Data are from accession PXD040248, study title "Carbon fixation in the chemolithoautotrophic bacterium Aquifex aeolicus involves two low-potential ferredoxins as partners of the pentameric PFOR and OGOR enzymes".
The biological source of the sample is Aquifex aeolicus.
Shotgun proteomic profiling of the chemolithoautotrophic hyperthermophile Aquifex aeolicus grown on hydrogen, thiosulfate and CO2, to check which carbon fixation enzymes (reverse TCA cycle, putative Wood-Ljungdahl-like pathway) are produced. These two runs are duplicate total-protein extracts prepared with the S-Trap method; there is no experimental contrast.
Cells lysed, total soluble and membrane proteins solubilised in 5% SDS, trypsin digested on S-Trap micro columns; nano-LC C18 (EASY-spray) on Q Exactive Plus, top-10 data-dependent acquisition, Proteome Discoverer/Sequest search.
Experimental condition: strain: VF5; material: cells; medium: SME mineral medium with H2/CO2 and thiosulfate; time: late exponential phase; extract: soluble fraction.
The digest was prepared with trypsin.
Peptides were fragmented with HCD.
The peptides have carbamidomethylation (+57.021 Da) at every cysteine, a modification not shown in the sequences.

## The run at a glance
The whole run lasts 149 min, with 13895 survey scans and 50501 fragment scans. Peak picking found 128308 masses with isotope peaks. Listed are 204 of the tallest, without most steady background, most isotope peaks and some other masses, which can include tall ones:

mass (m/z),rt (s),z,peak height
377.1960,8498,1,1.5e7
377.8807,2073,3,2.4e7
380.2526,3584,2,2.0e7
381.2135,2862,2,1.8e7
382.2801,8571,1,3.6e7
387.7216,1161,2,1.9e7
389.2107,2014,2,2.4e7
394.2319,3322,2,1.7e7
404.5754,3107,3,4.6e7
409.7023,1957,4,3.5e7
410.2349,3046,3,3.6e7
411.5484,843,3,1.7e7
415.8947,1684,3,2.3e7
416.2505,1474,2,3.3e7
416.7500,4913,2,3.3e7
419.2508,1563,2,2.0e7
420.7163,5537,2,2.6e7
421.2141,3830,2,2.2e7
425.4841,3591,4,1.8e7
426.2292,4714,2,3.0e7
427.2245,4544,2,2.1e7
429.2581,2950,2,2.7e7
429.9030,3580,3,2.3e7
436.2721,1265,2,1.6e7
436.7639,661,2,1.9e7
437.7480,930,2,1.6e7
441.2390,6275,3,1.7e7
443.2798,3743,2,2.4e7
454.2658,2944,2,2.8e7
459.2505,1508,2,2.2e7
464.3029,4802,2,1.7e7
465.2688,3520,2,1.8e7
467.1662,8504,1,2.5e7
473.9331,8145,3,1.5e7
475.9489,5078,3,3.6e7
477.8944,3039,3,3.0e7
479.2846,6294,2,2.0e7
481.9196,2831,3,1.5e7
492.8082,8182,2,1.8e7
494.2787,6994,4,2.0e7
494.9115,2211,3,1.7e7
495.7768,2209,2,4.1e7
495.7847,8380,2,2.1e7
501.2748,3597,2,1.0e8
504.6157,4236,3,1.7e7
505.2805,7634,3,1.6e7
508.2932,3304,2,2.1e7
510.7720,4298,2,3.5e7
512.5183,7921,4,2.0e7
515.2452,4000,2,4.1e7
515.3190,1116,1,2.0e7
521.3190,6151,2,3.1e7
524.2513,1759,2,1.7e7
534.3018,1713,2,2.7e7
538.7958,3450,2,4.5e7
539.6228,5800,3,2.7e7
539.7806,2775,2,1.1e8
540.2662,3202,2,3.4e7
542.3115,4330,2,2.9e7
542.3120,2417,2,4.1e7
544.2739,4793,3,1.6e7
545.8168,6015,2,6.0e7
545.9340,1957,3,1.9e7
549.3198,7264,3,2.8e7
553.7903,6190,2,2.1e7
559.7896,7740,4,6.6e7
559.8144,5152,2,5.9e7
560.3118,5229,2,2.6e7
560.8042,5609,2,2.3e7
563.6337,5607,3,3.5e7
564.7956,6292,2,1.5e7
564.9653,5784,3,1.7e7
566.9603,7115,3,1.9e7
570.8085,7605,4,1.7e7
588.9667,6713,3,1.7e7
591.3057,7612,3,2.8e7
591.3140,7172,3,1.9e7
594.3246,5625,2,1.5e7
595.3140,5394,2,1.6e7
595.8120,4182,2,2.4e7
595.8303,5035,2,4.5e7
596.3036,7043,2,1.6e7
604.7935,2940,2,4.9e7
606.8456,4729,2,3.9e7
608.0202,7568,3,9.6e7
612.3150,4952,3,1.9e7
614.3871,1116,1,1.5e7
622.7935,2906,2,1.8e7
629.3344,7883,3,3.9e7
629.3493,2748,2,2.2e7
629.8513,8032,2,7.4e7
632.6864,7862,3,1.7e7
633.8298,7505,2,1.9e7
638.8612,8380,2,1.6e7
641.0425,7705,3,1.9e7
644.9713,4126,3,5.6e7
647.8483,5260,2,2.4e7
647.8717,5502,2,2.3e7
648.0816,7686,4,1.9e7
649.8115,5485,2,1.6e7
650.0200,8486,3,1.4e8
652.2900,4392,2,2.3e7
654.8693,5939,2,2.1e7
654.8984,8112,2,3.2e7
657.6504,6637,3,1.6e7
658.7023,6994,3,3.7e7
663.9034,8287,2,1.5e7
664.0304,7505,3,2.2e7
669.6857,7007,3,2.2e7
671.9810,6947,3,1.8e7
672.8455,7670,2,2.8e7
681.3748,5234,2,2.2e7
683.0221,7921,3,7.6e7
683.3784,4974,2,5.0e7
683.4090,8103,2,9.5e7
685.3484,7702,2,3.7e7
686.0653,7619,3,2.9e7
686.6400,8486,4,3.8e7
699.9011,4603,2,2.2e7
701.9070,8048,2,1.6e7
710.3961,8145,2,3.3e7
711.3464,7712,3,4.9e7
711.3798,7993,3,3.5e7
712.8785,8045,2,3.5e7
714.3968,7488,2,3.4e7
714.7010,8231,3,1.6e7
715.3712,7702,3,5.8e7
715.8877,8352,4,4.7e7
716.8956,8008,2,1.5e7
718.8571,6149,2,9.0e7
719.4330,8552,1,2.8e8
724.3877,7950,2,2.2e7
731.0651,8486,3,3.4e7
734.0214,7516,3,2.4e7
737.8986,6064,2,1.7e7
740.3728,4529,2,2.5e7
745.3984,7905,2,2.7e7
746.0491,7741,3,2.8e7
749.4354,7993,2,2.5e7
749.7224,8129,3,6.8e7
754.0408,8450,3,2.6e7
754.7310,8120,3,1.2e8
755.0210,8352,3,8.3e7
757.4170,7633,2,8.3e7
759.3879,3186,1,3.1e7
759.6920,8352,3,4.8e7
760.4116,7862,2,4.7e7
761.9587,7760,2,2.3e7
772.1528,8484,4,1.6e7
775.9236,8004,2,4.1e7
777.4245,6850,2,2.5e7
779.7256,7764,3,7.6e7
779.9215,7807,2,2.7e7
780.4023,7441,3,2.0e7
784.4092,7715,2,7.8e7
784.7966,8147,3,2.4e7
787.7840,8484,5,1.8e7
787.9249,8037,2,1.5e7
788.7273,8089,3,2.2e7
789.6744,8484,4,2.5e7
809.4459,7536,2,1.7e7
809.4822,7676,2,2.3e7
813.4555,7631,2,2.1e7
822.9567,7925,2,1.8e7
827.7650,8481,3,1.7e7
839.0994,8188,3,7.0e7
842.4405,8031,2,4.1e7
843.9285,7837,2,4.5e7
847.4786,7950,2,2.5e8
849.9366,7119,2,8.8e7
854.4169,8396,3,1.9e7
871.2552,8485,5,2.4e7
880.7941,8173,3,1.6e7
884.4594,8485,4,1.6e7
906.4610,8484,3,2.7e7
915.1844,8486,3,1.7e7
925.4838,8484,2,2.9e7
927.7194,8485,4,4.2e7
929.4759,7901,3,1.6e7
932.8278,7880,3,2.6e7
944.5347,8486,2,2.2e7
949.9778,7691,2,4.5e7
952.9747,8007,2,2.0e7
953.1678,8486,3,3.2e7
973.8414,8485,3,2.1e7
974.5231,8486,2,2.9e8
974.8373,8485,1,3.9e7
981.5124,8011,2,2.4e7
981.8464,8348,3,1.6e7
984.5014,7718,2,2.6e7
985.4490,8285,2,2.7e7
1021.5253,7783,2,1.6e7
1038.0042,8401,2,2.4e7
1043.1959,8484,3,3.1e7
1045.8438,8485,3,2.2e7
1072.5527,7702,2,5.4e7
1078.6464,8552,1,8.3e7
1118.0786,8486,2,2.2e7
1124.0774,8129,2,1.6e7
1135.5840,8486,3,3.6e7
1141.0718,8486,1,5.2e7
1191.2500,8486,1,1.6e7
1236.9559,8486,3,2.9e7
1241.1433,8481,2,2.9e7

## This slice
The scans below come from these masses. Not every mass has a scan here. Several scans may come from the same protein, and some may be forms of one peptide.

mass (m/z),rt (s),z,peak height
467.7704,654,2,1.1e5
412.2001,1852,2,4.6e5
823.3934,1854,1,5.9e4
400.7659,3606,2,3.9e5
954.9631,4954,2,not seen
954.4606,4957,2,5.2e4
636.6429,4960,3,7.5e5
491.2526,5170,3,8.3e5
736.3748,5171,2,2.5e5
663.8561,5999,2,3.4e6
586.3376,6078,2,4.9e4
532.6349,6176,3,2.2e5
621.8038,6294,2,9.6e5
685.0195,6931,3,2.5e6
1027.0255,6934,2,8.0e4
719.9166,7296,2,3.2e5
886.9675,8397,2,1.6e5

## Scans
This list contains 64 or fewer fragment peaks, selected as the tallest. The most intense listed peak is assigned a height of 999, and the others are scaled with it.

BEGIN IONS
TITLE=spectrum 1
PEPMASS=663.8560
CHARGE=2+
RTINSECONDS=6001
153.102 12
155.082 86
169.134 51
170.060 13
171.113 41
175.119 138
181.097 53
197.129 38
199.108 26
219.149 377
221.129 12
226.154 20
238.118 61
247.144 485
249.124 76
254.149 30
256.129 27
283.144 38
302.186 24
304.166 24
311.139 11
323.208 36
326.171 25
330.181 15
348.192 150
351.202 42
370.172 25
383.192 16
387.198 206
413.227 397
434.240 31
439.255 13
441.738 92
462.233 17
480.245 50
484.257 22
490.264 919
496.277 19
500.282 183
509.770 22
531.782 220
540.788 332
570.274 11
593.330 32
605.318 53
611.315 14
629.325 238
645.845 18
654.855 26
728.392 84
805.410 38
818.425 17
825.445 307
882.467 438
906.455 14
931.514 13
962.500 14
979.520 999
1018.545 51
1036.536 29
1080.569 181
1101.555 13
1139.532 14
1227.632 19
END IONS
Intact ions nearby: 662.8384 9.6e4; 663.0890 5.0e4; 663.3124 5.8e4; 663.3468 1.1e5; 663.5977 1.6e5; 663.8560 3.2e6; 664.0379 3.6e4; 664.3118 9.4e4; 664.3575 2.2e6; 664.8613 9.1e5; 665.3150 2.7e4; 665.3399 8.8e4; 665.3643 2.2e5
Marked peaks: 155.082 = internal PG, 169.134 = internal PV-CO, 171.113 = internal TP-CO, 175.119 = y1, 181.097 = internal TP-H2O, 197.129 = internal PV, 199.108 = internal TP, 219.149 = a2, 221.129 = internal FT-CO, 238.118 = internal TPG-H2O, 247.144 = b2, 249.124 = internal FT, 254.149 = internal GPV, 256.129 = internal TPG, 326.171 = internal PVE, 330.181 = b3-H2O, 348.192 = b3, 351.202 = internal PGPV, 370.172 = y3-NH3, 383.192 = internal GPVE, 387.198 = y3, 413.227 = y7^2, 439.255 = internal PVEI, 441.738 = y8^2, 480.245 = internal PGPVE, 484.257 = b5-H2O, 490.264 = y9^2, 500.282 = y4, 531.782 = y10-H2O^2, 540.788 = y10^2, 593.330 = internal PGPVEI, 605.318 = y11-H2O^2, 611.315 = y5-H2O, 629.325 = y5, 654.855 = prec-H2O^2, 728.392 = y6, 825.445 = y7, 882.467 = y8, 962.500 = y9-NH3, 979.520 = y9, 1080.569 = y10, 1227.632 = y11
Top hit: VFTPGPVEIPDR, 99%
From: Soluble hydrogenase small subunit (shyS, O67529)

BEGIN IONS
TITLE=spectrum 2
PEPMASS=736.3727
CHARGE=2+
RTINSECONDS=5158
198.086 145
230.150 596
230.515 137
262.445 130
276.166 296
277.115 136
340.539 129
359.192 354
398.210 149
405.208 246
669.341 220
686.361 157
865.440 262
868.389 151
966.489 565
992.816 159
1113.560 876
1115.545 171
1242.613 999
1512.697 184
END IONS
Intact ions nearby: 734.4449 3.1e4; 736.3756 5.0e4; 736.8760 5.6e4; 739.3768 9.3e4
Marked peaks: 230.150 = b2, 276.166 = y2, 359.192 = b3, 405.208 = y3, 865.440 = y7, 966.489 = y8, 1113.560 = y9
Top hit: TKEFTEAFLETR, 99%
From: Soluble hydrogenase small subunit (shyS, O67529)

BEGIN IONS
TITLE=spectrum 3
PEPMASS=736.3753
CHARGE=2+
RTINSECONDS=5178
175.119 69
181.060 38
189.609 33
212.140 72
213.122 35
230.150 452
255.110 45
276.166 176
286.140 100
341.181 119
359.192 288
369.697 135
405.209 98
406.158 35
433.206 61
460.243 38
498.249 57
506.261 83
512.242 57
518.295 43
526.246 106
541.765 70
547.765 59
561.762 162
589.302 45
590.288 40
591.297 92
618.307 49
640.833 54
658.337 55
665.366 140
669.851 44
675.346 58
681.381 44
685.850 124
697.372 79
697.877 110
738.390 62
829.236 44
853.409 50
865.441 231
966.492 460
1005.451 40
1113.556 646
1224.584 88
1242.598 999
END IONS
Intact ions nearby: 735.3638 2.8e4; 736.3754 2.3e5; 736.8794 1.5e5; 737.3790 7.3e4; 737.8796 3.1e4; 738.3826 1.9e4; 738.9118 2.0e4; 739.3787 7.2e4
Same precursor as scan 2 and at about the same time. The peaks in common include that scan's b2, b3, y2, y3, y7, y8 and y9.
Marked peaks: 175.119 = y1, 212.140 = b2-H2O, 213.122 = b2-NH3, 230.150 = b2, 276.166 = y2, 341.181 = b3-H2O, 359.192 = b3, 405.209 = y3, 506.261 = b4, 518.295 = y4, 589.302 = b5-H2O, 665.366 = y5, 685.850 = y11^2, 865.441 = y7, 966.492 = y8, 1113.556 = y9, 1224.584 = y10-H2O, 1242.598 = y10
Top hit: TKEFTEAFLETR, 99%
From: Soluble hydrogenase small subunit (shyS, O67529)

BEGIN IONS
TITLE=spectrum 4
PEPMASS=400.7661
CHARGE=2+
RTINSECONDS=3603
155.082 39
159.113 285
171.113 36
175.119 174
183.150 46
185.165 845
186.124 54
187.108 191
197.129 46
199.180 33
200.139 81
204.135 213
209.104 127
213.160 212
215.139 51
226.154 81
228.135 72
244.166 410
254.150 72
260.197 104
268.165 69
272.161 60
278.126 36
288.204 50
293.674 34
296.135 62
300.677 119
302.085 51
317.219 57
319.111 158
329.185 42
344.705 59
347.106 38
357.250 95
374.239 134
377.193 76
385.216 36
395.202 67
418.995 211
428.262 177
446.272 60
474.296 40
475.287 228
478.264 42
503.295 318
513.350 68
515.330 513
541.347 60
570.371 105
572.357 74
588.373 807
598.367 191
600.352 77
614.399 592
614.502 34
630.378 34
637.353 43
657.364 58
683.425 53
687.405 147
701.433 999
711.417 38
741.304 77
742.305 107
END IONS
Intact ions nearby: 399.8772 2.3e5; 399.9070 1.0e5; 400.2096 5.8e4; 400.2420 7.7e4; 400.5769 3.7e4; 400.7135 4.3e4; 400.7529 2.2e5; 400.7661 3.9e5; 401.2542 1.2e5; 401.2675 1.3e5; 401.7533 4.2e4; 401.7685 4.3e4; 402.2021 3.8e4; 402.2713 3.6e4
Marked peaks: 185.165 = a2, 186.124 = y2-H2O, 187.108 = y2-NH3, 204.135 = y2, 213.160 = b2, 228.135 = internal GIG, 254.150 = internal LTG-H2O, 272.161 = internal LTG, 317.219 = y3, 329.185 = internal TGIG, 374.239 = y4, 475.287 = y5, 588.373 = y6
Top hit: VILTGIGK, 90%
From: Uncharacterized phosphosugar isomerase aq_1546 (aq_1546, O67500)

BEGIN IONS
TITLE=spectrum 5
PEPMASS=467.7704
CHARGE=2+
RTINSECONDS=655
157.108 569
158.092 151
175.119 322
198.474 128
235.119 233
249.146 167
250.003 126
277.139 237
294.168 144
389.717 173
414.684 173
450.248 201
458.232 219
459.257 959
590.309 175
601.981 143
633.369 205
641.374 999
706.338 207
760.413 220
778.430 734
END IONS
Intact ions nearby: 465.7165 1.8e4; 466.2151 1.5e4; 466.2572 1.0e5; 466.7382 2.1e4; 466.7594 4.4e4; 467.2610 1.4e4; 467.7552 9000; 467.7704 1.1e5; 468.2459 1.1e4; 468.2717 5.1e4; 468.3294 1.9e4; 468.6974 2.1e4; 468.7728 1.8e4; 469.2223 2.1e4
Marked peaks: 157.108 = y1-H2O, 158.092 = y1-NH3, 175.119 = y1, 235.119 = internal HP, 277.139 = b2-NH3, 294.168 = b2, 389.717 = y8^2, 459.257 = prec-NH3^2, 590.309 = b6, 641.374 = y7, 760.413 = b8, 778.430 = y8
Top hit: RHPAGALGR, 99%
From: Uncharacterized phosphosugar isomerase aq_1546 (aq_1546, O67500)

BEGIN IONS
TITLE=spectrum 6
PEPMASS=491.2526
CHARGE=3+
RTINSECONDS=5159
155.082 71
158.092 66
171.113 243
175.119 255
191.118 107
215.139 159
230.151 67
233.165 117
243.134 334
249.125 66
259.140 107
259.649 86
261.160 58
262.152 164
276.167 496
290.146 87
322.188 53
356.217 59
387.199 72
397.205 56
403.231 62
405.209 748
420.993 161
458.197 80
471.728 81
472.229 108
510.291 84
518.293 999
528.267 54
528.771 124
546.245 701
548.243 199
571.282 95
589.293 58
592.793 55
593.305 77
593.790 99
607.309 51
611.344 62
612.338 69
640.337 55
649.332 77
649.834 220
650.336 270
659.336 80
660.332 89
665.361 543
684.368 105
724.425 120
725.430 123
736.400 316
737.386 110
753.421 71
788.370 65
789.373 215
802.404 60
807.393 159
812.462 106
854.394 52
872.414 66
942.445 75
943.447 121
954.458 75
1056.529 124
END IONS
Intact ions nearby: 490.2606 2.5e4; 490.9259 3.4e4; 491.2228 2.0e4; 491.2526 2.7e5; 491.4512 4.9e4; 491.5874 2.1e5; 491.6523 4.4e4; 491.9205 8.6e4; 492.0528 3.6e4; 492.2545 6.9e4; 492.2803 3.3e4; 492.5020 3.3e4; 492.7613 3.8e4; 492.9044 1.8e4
Same neutral mass as scan 3, in a different charge state and at about the same time. Shared peaks include scan 3's b2, y1, y2, y3, y4 and y5.
Marked peaks: 158.092 = y1-NH3, 175.119 = y1, 215.139 = internal LE-CO, 230.151 = b2, 233.165 = internal FL-CO, 243.134 = internal LE, 249.125 = internal FT, 259.140 = y2-NH3, 259.649 = y4^2, 261.160 = internal FL, 276.167 = y2, 387.199 = y3-H2O, 405.209 = y3, 518.293 = y4, 589.293 = b5-H2O, 607.309 = b5, 665.361 = y5, 736.400 = y6, 789.373 = b7-H2O, 807.393 = b7, 954.458 = b8
Top hit: TKEFTEAFLETR, 99%
From: Soluble hydrogenase small subunit (shyS, O67529)
Another precursor seems to contribute: GREDLIKPLVSHEESDSASLDR (5+), giving 290.146 = y2, 403.231 = y3, 458.197 = b4, 571.282 = b5, 684.368 = b6, 812.462 = b7

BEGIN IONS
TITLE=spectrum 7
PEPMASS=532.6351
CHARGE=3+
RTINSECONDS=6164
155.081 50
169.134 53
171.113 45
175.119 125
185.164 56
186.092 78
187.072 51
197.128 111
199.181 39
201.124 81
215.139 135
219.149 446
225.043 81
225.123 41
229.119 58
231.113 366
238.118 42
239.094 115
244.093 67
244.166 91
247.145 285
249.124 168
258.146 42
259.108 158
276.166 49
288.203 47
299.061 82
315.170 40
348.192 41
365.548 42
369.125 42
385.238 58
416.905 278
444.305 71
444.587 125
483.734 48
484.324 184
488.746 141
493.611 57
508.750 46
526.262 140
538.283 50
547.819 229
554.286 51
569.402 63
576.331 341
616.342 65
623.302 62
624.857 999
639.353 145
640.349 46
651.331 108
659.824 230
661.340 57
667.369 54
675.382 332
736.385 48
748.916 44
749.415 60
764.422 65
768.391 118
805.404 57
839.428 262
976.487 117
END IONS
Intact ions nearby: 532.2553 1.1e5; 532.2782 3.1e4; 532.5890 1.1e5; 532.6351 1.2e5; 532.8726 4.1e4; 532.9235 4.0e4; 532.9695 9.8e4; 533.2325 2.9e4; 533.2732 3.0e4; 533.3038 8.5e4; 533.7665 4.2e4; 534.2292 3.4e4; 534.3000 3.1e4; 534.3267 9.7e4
Against scan 1, this peptide measures about 269.19 Da heavier. The peaks in common include scan 1's b2, b3 and y1. Shifted by that mass, divided by the ion's charge: scan 1's y7^2 to 547.819 (y9^2 here), y8^2 to 576.331 (y10^2 here), y9^2 to 624.857 (y11^2 here), y10^2 to 675.382 (y12^2 here).
Marked peaks: 155.081 = internal PG, 169.134 = internal PV-CO, 175.119 = y1, 197.128 = internal PV, 201.124 = internal VE-CO, 219.149 = a2, 229.119 = internal VE, 231.113 = internal FT-H2O, 247.145 = b2, 249.124 = internal FT, 288.203 = y2, 348.192 = b3, 385.238 = y6^2, 416.905 = y11^3, 444.305 = y3, 547.819 = y9^2, 576.331 = y10^2, 616.342 = y11-NH3^2, 624.857 = y11^2, 639.353 = y5-NH3, 651.331 = internal PVEIPD, 675.382 = y12^2, 748.916 = y13^2, 749.415 = y13^2 isotope
Top hit: VFTPGPVEIPDRIR, 99%
From: Soluble hydrogenase small subunit (shyS, O67529)
Another precursor seems to contribute: EFGGEVHAEISYTR (3+), giving 276.166 = y2, 526.262 = y4, 768.391 = y6, 839.428 = y7, 976.487 = y8

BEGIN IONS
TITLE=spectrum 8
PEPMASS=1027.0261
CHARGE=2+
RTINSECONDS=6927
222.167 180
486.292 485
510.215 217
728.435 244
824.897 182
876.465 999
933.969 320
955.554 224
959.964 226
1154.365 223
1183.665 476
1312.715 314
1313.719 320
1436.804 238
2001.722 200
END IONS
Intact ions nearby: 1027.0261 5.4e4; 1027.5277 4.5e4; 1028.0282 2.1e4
Marked peaks: 486.292 = y4, 728.435 = y6, 876.465 = y15^2, 933.969 = y16^2, 955.554 = y8, 1183.665 = y10, 1312.715 = y11, 1313.719 = y11 isotope
Top hit: SVDPDQVEDILNKNPEIK, 90%
From: Soluble hydrogenase small subunit (shyS, O67529)

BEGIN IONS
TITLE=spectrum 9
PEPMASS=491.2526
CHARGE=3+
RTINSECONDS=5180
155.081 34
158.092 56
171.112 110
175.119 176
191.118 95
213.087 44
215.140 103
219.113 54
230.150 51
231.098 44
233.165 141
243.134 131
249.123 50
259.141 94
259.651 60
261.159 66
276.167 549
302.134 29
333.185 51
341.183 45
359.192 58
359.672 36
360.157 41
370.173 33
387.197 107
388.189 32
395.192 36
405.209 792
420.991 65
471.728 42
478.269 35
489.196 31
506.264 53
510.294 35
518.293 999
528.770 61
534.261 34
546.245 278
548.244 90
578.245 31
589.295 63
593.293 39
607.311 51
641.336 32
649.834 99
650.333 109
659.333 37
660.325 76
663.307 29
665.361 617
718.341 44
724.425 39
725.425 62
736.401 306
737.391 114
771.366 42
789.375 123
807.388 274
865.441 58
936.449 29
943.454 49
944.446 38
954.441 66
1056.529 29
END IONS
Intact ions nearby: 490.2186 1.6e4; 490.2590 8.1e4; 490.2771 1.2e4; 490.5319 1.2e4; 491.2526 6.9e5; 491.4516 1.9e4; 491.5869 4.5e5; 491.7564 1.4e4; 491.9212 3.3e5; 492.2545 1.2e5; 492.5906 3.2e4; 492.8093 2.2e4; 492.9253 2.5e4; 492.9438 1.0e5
The same precursor as scan 6 and at about the same time. The peaks in common include scan 6's b7, y1, y2, y3, y4, y4^2, y5 and y6.
Marked peaks: 158.092 = y1-NH3, 175.119 = y1, 191.118 = internal AF-CO, 213.087 = internal TE-H2O, 215.140 = internal LE-CO, 219.113 = internal AF, 230.150 = b2, 231.098 = internal TE, 233.165 = internal FL-CO, 243.134 = internal LE, 249.123 = internal FT, 259.141 = y2-NH3, 259.651 = y4^2, 261.159 = internal FL, 276.167 = y2, 302.134 = internal TEA, 333.185 = y5^2, 341.183 = b3-H2O, 359.192 = b3, 359.672 = b6-H2O^2, 387.197 = y3-H2O, 395.192 = b7-H2O^2, 405.209 = y3, 478.269 = a4, 506.264 = b4, 518.293 = y4, 589.295 = b5-H2O, 607.311 = b5, 665.361 = y5, 718.341 = b6-H2O, 736.401 = y6, 789.375 = b7-H2O, 807.388 = b7, 865.441 = y7, 936.449 = b8-H2O
Top hit: TKEFTEAFLETR, 99%
From: Soluble hydrogenase small subunit (shyS, O67529)

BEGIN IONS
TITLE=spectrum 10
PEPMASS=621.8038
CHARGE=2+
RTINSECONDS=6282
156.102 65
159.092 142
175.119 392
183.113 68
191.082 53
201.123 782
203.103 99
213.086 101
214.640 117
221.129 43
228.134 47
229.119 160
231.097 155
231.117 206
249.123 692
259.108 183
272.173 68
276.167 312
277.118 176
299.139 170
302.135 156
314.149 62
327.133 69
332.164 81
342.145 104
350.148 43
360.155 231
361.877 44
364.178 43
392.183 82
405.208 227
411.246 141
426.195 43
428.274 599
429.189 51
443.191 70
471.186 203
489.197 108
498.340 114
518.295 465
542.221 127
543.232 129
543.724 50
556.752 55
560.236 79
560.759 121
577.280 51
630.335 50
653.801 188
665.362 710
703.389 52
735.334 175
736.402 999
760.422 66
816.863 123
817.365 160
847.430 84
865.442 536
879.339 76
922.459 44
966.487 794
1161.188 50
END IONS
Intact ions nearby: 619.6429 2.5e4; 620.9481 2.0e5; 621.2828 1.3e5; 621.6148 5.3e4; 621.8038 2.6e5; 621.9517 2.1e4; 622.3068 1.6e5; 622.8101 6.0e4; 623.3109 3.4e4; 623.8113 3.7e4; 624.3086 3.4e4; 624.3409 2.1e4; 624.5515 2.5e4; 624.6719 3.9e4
Relative to scan 2, the neutral mass is about 229.14 Da lighter. The peaks in common include scan 2's y2, y3, y7 and y8.
Marked peaks: 175.119 = y1, 203.103 = internal TE-CO, 213.086 = internal TE-H2O, 231.097 = internal TE, 249.123 = a2, 259.108 = b2-H2O, 276.167 = y2, 277.118 = b2, 302.135 = internal TEA, 360.155 = b3-H2O, 405.208 = y3, 489.197 = b4-H2O, 518.295 = y4, 560.236 = b5-H2O, 665.362 = y5, 736.402 = y6, 847.430 = y7-H2O, 865.442 = y7, 966.487 = y8
Top hit: EFTEAFLETR, 99%
From: Soluble hydrogenase small subunit (shyS, O67529)

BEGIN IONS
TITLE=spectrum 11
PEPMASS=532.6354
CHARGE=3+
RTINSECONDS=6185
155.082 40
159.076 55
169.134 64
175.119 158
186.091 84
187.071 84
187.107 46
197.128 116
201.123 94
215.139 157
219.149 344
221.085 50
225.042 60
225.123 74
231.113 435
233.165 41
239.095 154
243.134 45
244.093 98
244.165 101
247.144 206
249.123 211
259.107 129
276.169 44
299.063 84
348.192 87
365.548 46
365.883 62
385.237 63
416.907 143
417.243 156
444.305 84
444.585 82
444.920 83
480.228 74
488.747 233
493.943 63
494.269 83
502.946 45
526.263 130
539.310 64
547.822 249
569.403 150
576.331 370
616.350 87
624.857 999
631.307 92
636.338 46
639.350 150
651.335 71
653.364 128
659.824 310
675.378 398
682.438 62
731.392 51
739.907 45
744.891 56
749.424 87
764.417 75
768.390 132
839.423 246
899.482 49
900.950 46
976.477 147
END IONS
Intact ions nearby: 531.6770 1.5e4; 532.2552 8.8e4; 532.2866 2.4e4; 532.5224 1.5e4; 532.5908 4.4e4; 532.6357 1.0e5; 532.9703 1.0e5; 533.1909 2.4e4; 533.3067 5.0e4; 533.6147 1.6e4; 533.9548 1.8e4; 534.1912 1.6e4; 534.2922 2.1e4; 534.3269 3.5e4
The same precursor as scan 7 and at about the same time. Recurring here: that scan's y1, y3, y6^2, y9^2, y10^2, y11^2, y11^3 and y12^2.
Marked peaks: 175.119 = y1, 219.149 = a2, 247.144 = b2, 348.192 = b3, 385.237 = y6^2, 416.907 = y11^3, 417.243 = y11^3 isotope, 444.305 = y3, 539.310 = y9-NH3^2, 547.822 = y9^2, 576.331 = y10^2, 624.857 = y11^2, 651.335 = internal PVEIPD, 675.378 = y12^2, 739.907 = y13-H2O^2
Top hit: VFTPGPVEIPDRIR, 99%
From: Soluble hydrogenase small subunit (shyS, O67529)
Another precursor seems to contribute: EFGGEVHAEISYTR (3+), giving 276.169 = y2, 526.263 = y4, 639.350 = y5, 768.390 = y6, 839.423 = y7

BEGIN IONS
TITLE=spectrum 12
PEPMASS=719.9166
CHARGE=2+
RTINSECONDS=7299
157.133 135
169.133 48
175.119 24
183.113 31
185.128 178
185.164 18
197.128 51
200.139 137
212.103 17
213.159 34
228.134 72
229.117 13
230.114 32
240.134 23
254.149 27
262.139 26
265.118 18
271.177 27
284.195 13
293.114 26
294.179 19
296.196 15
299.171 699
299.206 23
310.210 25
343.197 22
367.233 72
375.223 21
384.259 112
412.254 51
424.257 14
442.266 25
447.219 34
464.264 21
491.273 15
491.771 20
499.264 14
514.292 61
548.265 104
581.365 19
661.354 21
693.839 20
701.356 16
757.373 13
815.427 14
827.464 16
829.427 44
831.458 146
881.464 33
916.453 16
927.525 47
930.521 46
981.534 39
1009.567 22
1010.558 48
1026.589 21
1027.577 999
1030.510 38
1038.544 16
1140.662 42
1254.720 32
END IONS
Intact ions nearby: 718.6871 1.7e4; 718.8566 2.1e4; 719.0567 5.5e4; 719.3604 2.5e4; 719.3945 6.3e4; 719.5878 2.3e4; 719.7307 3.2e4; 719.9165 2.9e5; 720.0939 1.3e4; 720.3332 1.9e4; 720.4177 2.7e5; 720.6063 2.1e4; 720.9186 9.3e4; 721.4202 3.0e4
Marked peaks: 157.133 = a2, 169.133 = internal PV-CO, 185.128 = b2, 185.164 = internal VI-CO, 197.128 = internal PV, 200.139 = internal LN-CO, 213.159 = internal VI, 228.134 = internal LN, 271.177 = a3, 284.195 = internal IGI, 299.171 = b3, 310.210 = internal IPV, 367.233 = internal PVIG, 384.259 = a4, 412.254 = b4, 424.257 = internal NIPV, 447.219 = y4, 514.292 = y10^2, 548.265 = y5, 581.365 = internal PVIGIT, 661.354 = y6, 831.458 = y8, 930.521 = y9, 1009.567 = y10-H2O, 1010.558 = y10-NH3, 1027.577 = y10, 1140.662 = y11
Top hit: ALNIPVIGITGNEK, 99%
From: Uncharacterized phosphosugar isomerase aq_1546 (aq_1546, O67500)

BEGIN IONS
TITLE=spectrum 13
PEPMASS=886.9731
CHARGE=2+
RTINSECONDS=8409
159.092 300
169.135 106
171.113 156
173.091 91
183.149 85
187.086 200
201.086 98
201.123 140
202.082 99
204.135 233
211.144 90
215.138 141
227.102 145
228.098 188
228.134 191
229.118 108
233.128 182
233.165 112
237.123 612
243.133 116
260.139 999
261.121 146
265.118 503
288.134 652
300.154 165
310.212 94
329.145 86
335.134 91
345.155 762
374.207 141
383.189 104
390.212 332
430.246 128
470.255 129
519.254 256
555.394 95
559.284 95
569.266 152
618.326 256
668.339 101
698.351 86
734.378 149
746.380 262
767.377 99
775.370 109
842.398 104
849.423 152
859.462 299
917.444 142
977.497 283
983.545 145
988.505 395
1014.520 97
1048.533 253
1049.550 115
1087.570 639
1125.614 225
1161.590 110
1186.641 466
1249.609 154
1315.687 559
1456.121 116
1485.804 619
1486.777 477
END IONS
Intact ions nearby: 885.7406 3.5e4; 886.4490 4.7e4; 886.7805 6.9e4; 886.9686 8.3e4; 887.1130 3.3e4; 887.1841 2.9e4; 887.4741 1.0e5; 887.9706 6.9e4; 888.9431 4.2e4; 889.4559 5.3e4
Marked peaks: 159.092 = imm W, 171.113 = internal GL, 201.123 = internal EV-CO, 204.135 = y2, 215.138 = internal LE-CO, 228.134 = internal QV, 229.118 = internal EV, 243.133 = internal LE, 260.139 = a2, 288.134 = b2, 300.154 = internal GLE, 345.155 = b3, 390.212 = y3, 519.254 = y4, 569.266 = b5-H2O, 618.326 = y5, 668.339 = b6-H2O, 746.380 = y6, 859.462 = y7, 988.505 = y8, 1087.570 = y9, 1186.641 = y10, 1315.687 = y11, 1485.804 = y13
Top hit: TWGLEVVELQVEWGK, 90%
From: Soluble hydrogenase small subunit (shyS, O67529)

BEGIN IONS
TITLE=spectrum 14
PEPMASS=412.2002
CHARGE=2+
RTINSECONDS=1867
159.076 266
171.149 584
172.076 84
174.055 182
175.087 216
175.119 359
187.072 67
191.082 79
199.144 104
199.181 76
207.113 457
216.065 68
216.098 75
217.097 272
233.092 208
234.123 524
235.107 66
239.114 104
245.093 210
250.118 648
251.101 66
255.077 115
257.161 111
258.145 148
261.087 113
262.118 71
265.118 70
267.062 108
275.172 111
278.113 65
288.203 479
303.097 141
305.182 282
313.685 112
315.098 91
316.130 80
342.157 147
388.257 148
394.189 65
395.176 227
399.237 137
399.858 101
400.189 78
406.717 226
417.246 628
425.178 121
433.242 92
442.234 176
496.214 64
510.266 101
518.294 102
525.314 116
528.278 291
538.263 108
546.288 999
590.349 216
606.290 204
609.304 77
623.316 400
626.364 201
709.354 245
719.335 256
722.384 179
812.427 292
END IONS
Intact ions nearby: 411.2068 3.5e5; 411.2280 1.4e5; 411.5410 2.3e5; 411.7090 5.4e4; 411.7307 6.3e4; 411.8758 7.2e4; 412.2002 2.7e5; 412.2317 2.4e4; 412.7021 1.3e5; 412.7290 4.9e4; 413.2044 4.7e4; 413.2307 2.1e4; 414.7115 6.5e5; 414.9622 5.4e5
Marked peaks: 175.119 = y1, 250.118 = a3, 278.113 = b3, 288.203 = y2, 399.237 = y3-H2O, 417.246 = y3, 528.278 = y4-H2O, 546.288 = y4, 709.354 = y5
Top hit: GGYEELR, 90%
From: Endonuclease III domain-containing protein (ENJ61_02855, A0A7C5L290)

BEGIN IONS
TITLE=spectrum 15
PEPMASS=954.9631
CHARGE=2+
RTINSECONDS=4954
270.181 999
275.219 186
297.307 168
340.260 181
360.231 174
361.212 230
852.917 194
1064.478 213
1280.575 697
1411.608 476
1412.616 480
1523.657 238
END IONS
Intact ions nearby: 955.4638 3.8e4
Marked peaks: 270.181 = b3, 361.212 = y3, 1280.575 = y12, 1411.608 = y13, 1412.616 = y13 isotope
Top hit: GVLVQMSESSTGAYHDVK isolated at M+1, 60%; alternatively something else, 40%
From: Soluble hydrogenase small subunit (shyS, O67529), if the peptide is right

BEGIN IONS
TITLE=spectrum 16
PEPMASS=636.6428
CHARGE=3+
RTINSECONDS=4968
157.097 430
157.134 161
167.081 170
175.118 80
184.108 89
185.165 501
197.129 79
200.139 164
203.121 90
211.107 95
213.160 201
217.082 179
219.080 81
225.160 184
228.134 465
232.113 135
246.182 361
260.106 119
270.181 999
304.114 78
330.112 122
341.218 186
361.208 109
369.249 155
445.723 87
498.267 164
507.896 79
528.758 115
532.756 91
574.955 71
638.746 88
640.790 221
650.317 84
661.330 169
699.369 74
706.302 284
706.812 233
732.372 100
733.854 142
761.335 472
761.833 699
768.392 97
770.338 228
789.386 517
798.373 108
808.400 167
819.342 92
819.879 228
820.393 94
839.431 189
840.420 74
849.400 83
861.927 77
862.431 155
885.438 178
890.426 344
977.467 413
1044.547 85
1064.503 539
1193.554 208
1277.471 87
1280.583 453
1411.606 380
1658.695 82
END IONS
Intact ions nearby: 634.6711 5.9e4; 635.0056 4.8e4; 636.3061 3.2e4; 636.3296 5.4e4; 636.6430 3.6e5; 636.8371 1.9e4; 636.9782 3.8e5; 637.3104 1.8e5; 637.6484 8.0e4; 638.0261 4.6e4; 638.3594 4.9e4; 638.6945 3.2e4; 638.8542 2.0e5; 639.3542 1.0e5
Marked peaks: 157.097 = b2, 185.165 = internal VL-CO, 200.139 = internal VQ-CO, 213.160 = internal VL, 217.082 = internal SE, 219.080 = internal MS, 228.134 = internal VQ, 232.113 = internal QM-CO, 246.182 = y2, 260.106 = internal QM, 270.181 = b3, 304.114 = internal SES, 341.218 = internal LVQ, 361.208 = y3, 369.249 = b4, 445.723 = y8^2, 498.267 = y4, 532.756 = y10^2, 640.790 = y12^2, 661.330 = y5, 706.302 = y13^2, 732.372 = y6, 761.335 = y14-H2O^2, 761.833 = y14-NH3^2, 770.338 = y14^2, 789.386 = y7, 819.879 = y15^2, 890.426 = y8, 977.467 = y9, 1064.503 = y10, 1193.554 = y11, 1280.583 = y12, 1411.606 = y13
Top hit: GVLVQMSESSTGAYHDVK, 99%
From: Soluble hydrogenase small subunit (shyS, O67529)

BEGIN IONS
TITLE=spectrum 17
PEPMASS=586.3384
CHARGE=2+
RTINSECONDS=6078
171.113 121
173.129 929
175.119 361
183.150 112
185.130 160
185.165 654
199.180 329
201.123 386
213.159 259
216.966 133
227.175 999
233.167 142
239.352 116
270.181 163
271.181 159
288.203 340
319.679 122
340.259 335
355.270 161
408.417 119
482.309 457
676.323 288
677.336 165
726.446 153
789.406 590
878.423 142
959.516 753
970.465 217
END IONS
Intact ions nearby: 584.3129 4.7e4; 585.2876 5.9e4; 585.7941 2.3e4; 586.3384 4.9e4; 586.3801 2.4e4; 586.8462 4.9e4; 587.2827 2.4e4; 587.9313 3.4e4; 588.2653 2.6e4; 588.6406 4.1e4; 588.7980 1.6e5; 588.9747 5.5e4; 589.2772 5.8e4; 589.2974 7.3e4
Marked peaks: 171.113 = internal GI, 175.119 = y1, 185.165 = a2, 199.180 = internal II-CO, 213.159 = b2, 227.175 = internal II, 270.181 = b3, 271.181 = y2-NH3, 288.203 = y2, 676.323 = y6, 789.406 = y7, 959.516 = y9
Top hit: LVGIITDGDLR, 99%
From: Uncharacterized phosphosugar isomerase aq_1546 (aq_1546, O67500)

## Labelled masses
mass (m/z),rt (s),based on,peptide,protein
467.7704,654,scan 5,RHPAGALGR,aq_1546
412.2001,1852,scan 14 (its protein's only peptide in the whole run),GGYEELR,Endonuclease III domain-containing protein (A0A7C5L290) (rests on one peptide)
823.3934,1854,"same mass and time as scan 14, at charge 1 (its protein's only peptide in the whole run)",GGYEELR,Endonuclease III domain-containing protein (A0A7C5L290) (rests on one peptide)
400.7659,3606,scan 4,VILTGIGK,aq_1546
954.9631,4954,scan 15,GVLVQMSESSTGAYHDVK isolated at M+1 (uncertain),"shyS, if the peptide is right"
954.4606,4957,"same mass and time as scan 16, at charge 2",GVLVQMSESSTGAYHDVK,shyS
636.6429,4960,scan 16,GVLVQMSESSTGAYHDVK,shyS
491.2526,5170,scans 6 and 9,TKEFTEAFLETR,shyS
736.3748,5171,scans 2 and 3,TKEFTEAFLETR,shyS
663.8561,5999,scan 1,VFTPGPVEIPDR,shyS
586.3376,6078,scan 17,LVGIITDGDLR,aq_1546
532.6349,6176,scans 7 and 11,VFTPGPVEIPDRIR,shyS
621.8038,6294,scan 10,EFTEAFLETR,shyS
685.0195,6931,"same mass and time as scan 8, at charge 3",SVDPDQVEDILNKNPEIK,shyS
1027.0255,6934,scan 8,SVDPDQVEDILNKNPEIK,shyS
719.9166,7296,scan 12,ALNIPVIGITGNEK,aq_1546
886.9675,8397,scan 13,TWGLEVVELQVEWGK,shyS

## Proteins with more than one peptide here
- Scans 1, 2, 3, 6, 7, 8, 9, 10, 11, 13 and 16: 7 peptides of Soluble hydrogenase small subunit (shyS, O67529). These scans cover residues 11-24, 36-47 and 104-154 of its 216 residues. Scan 15 may belong here too.
- Scans 4, 5, 12 and 17: 4 peptides of Uncharacterized phosphosugar isomerase aq_1546 (aq_1546, O67500). These scans cover residues 46-53, 115-128, 186-194 and 242-252 of its 322 residues.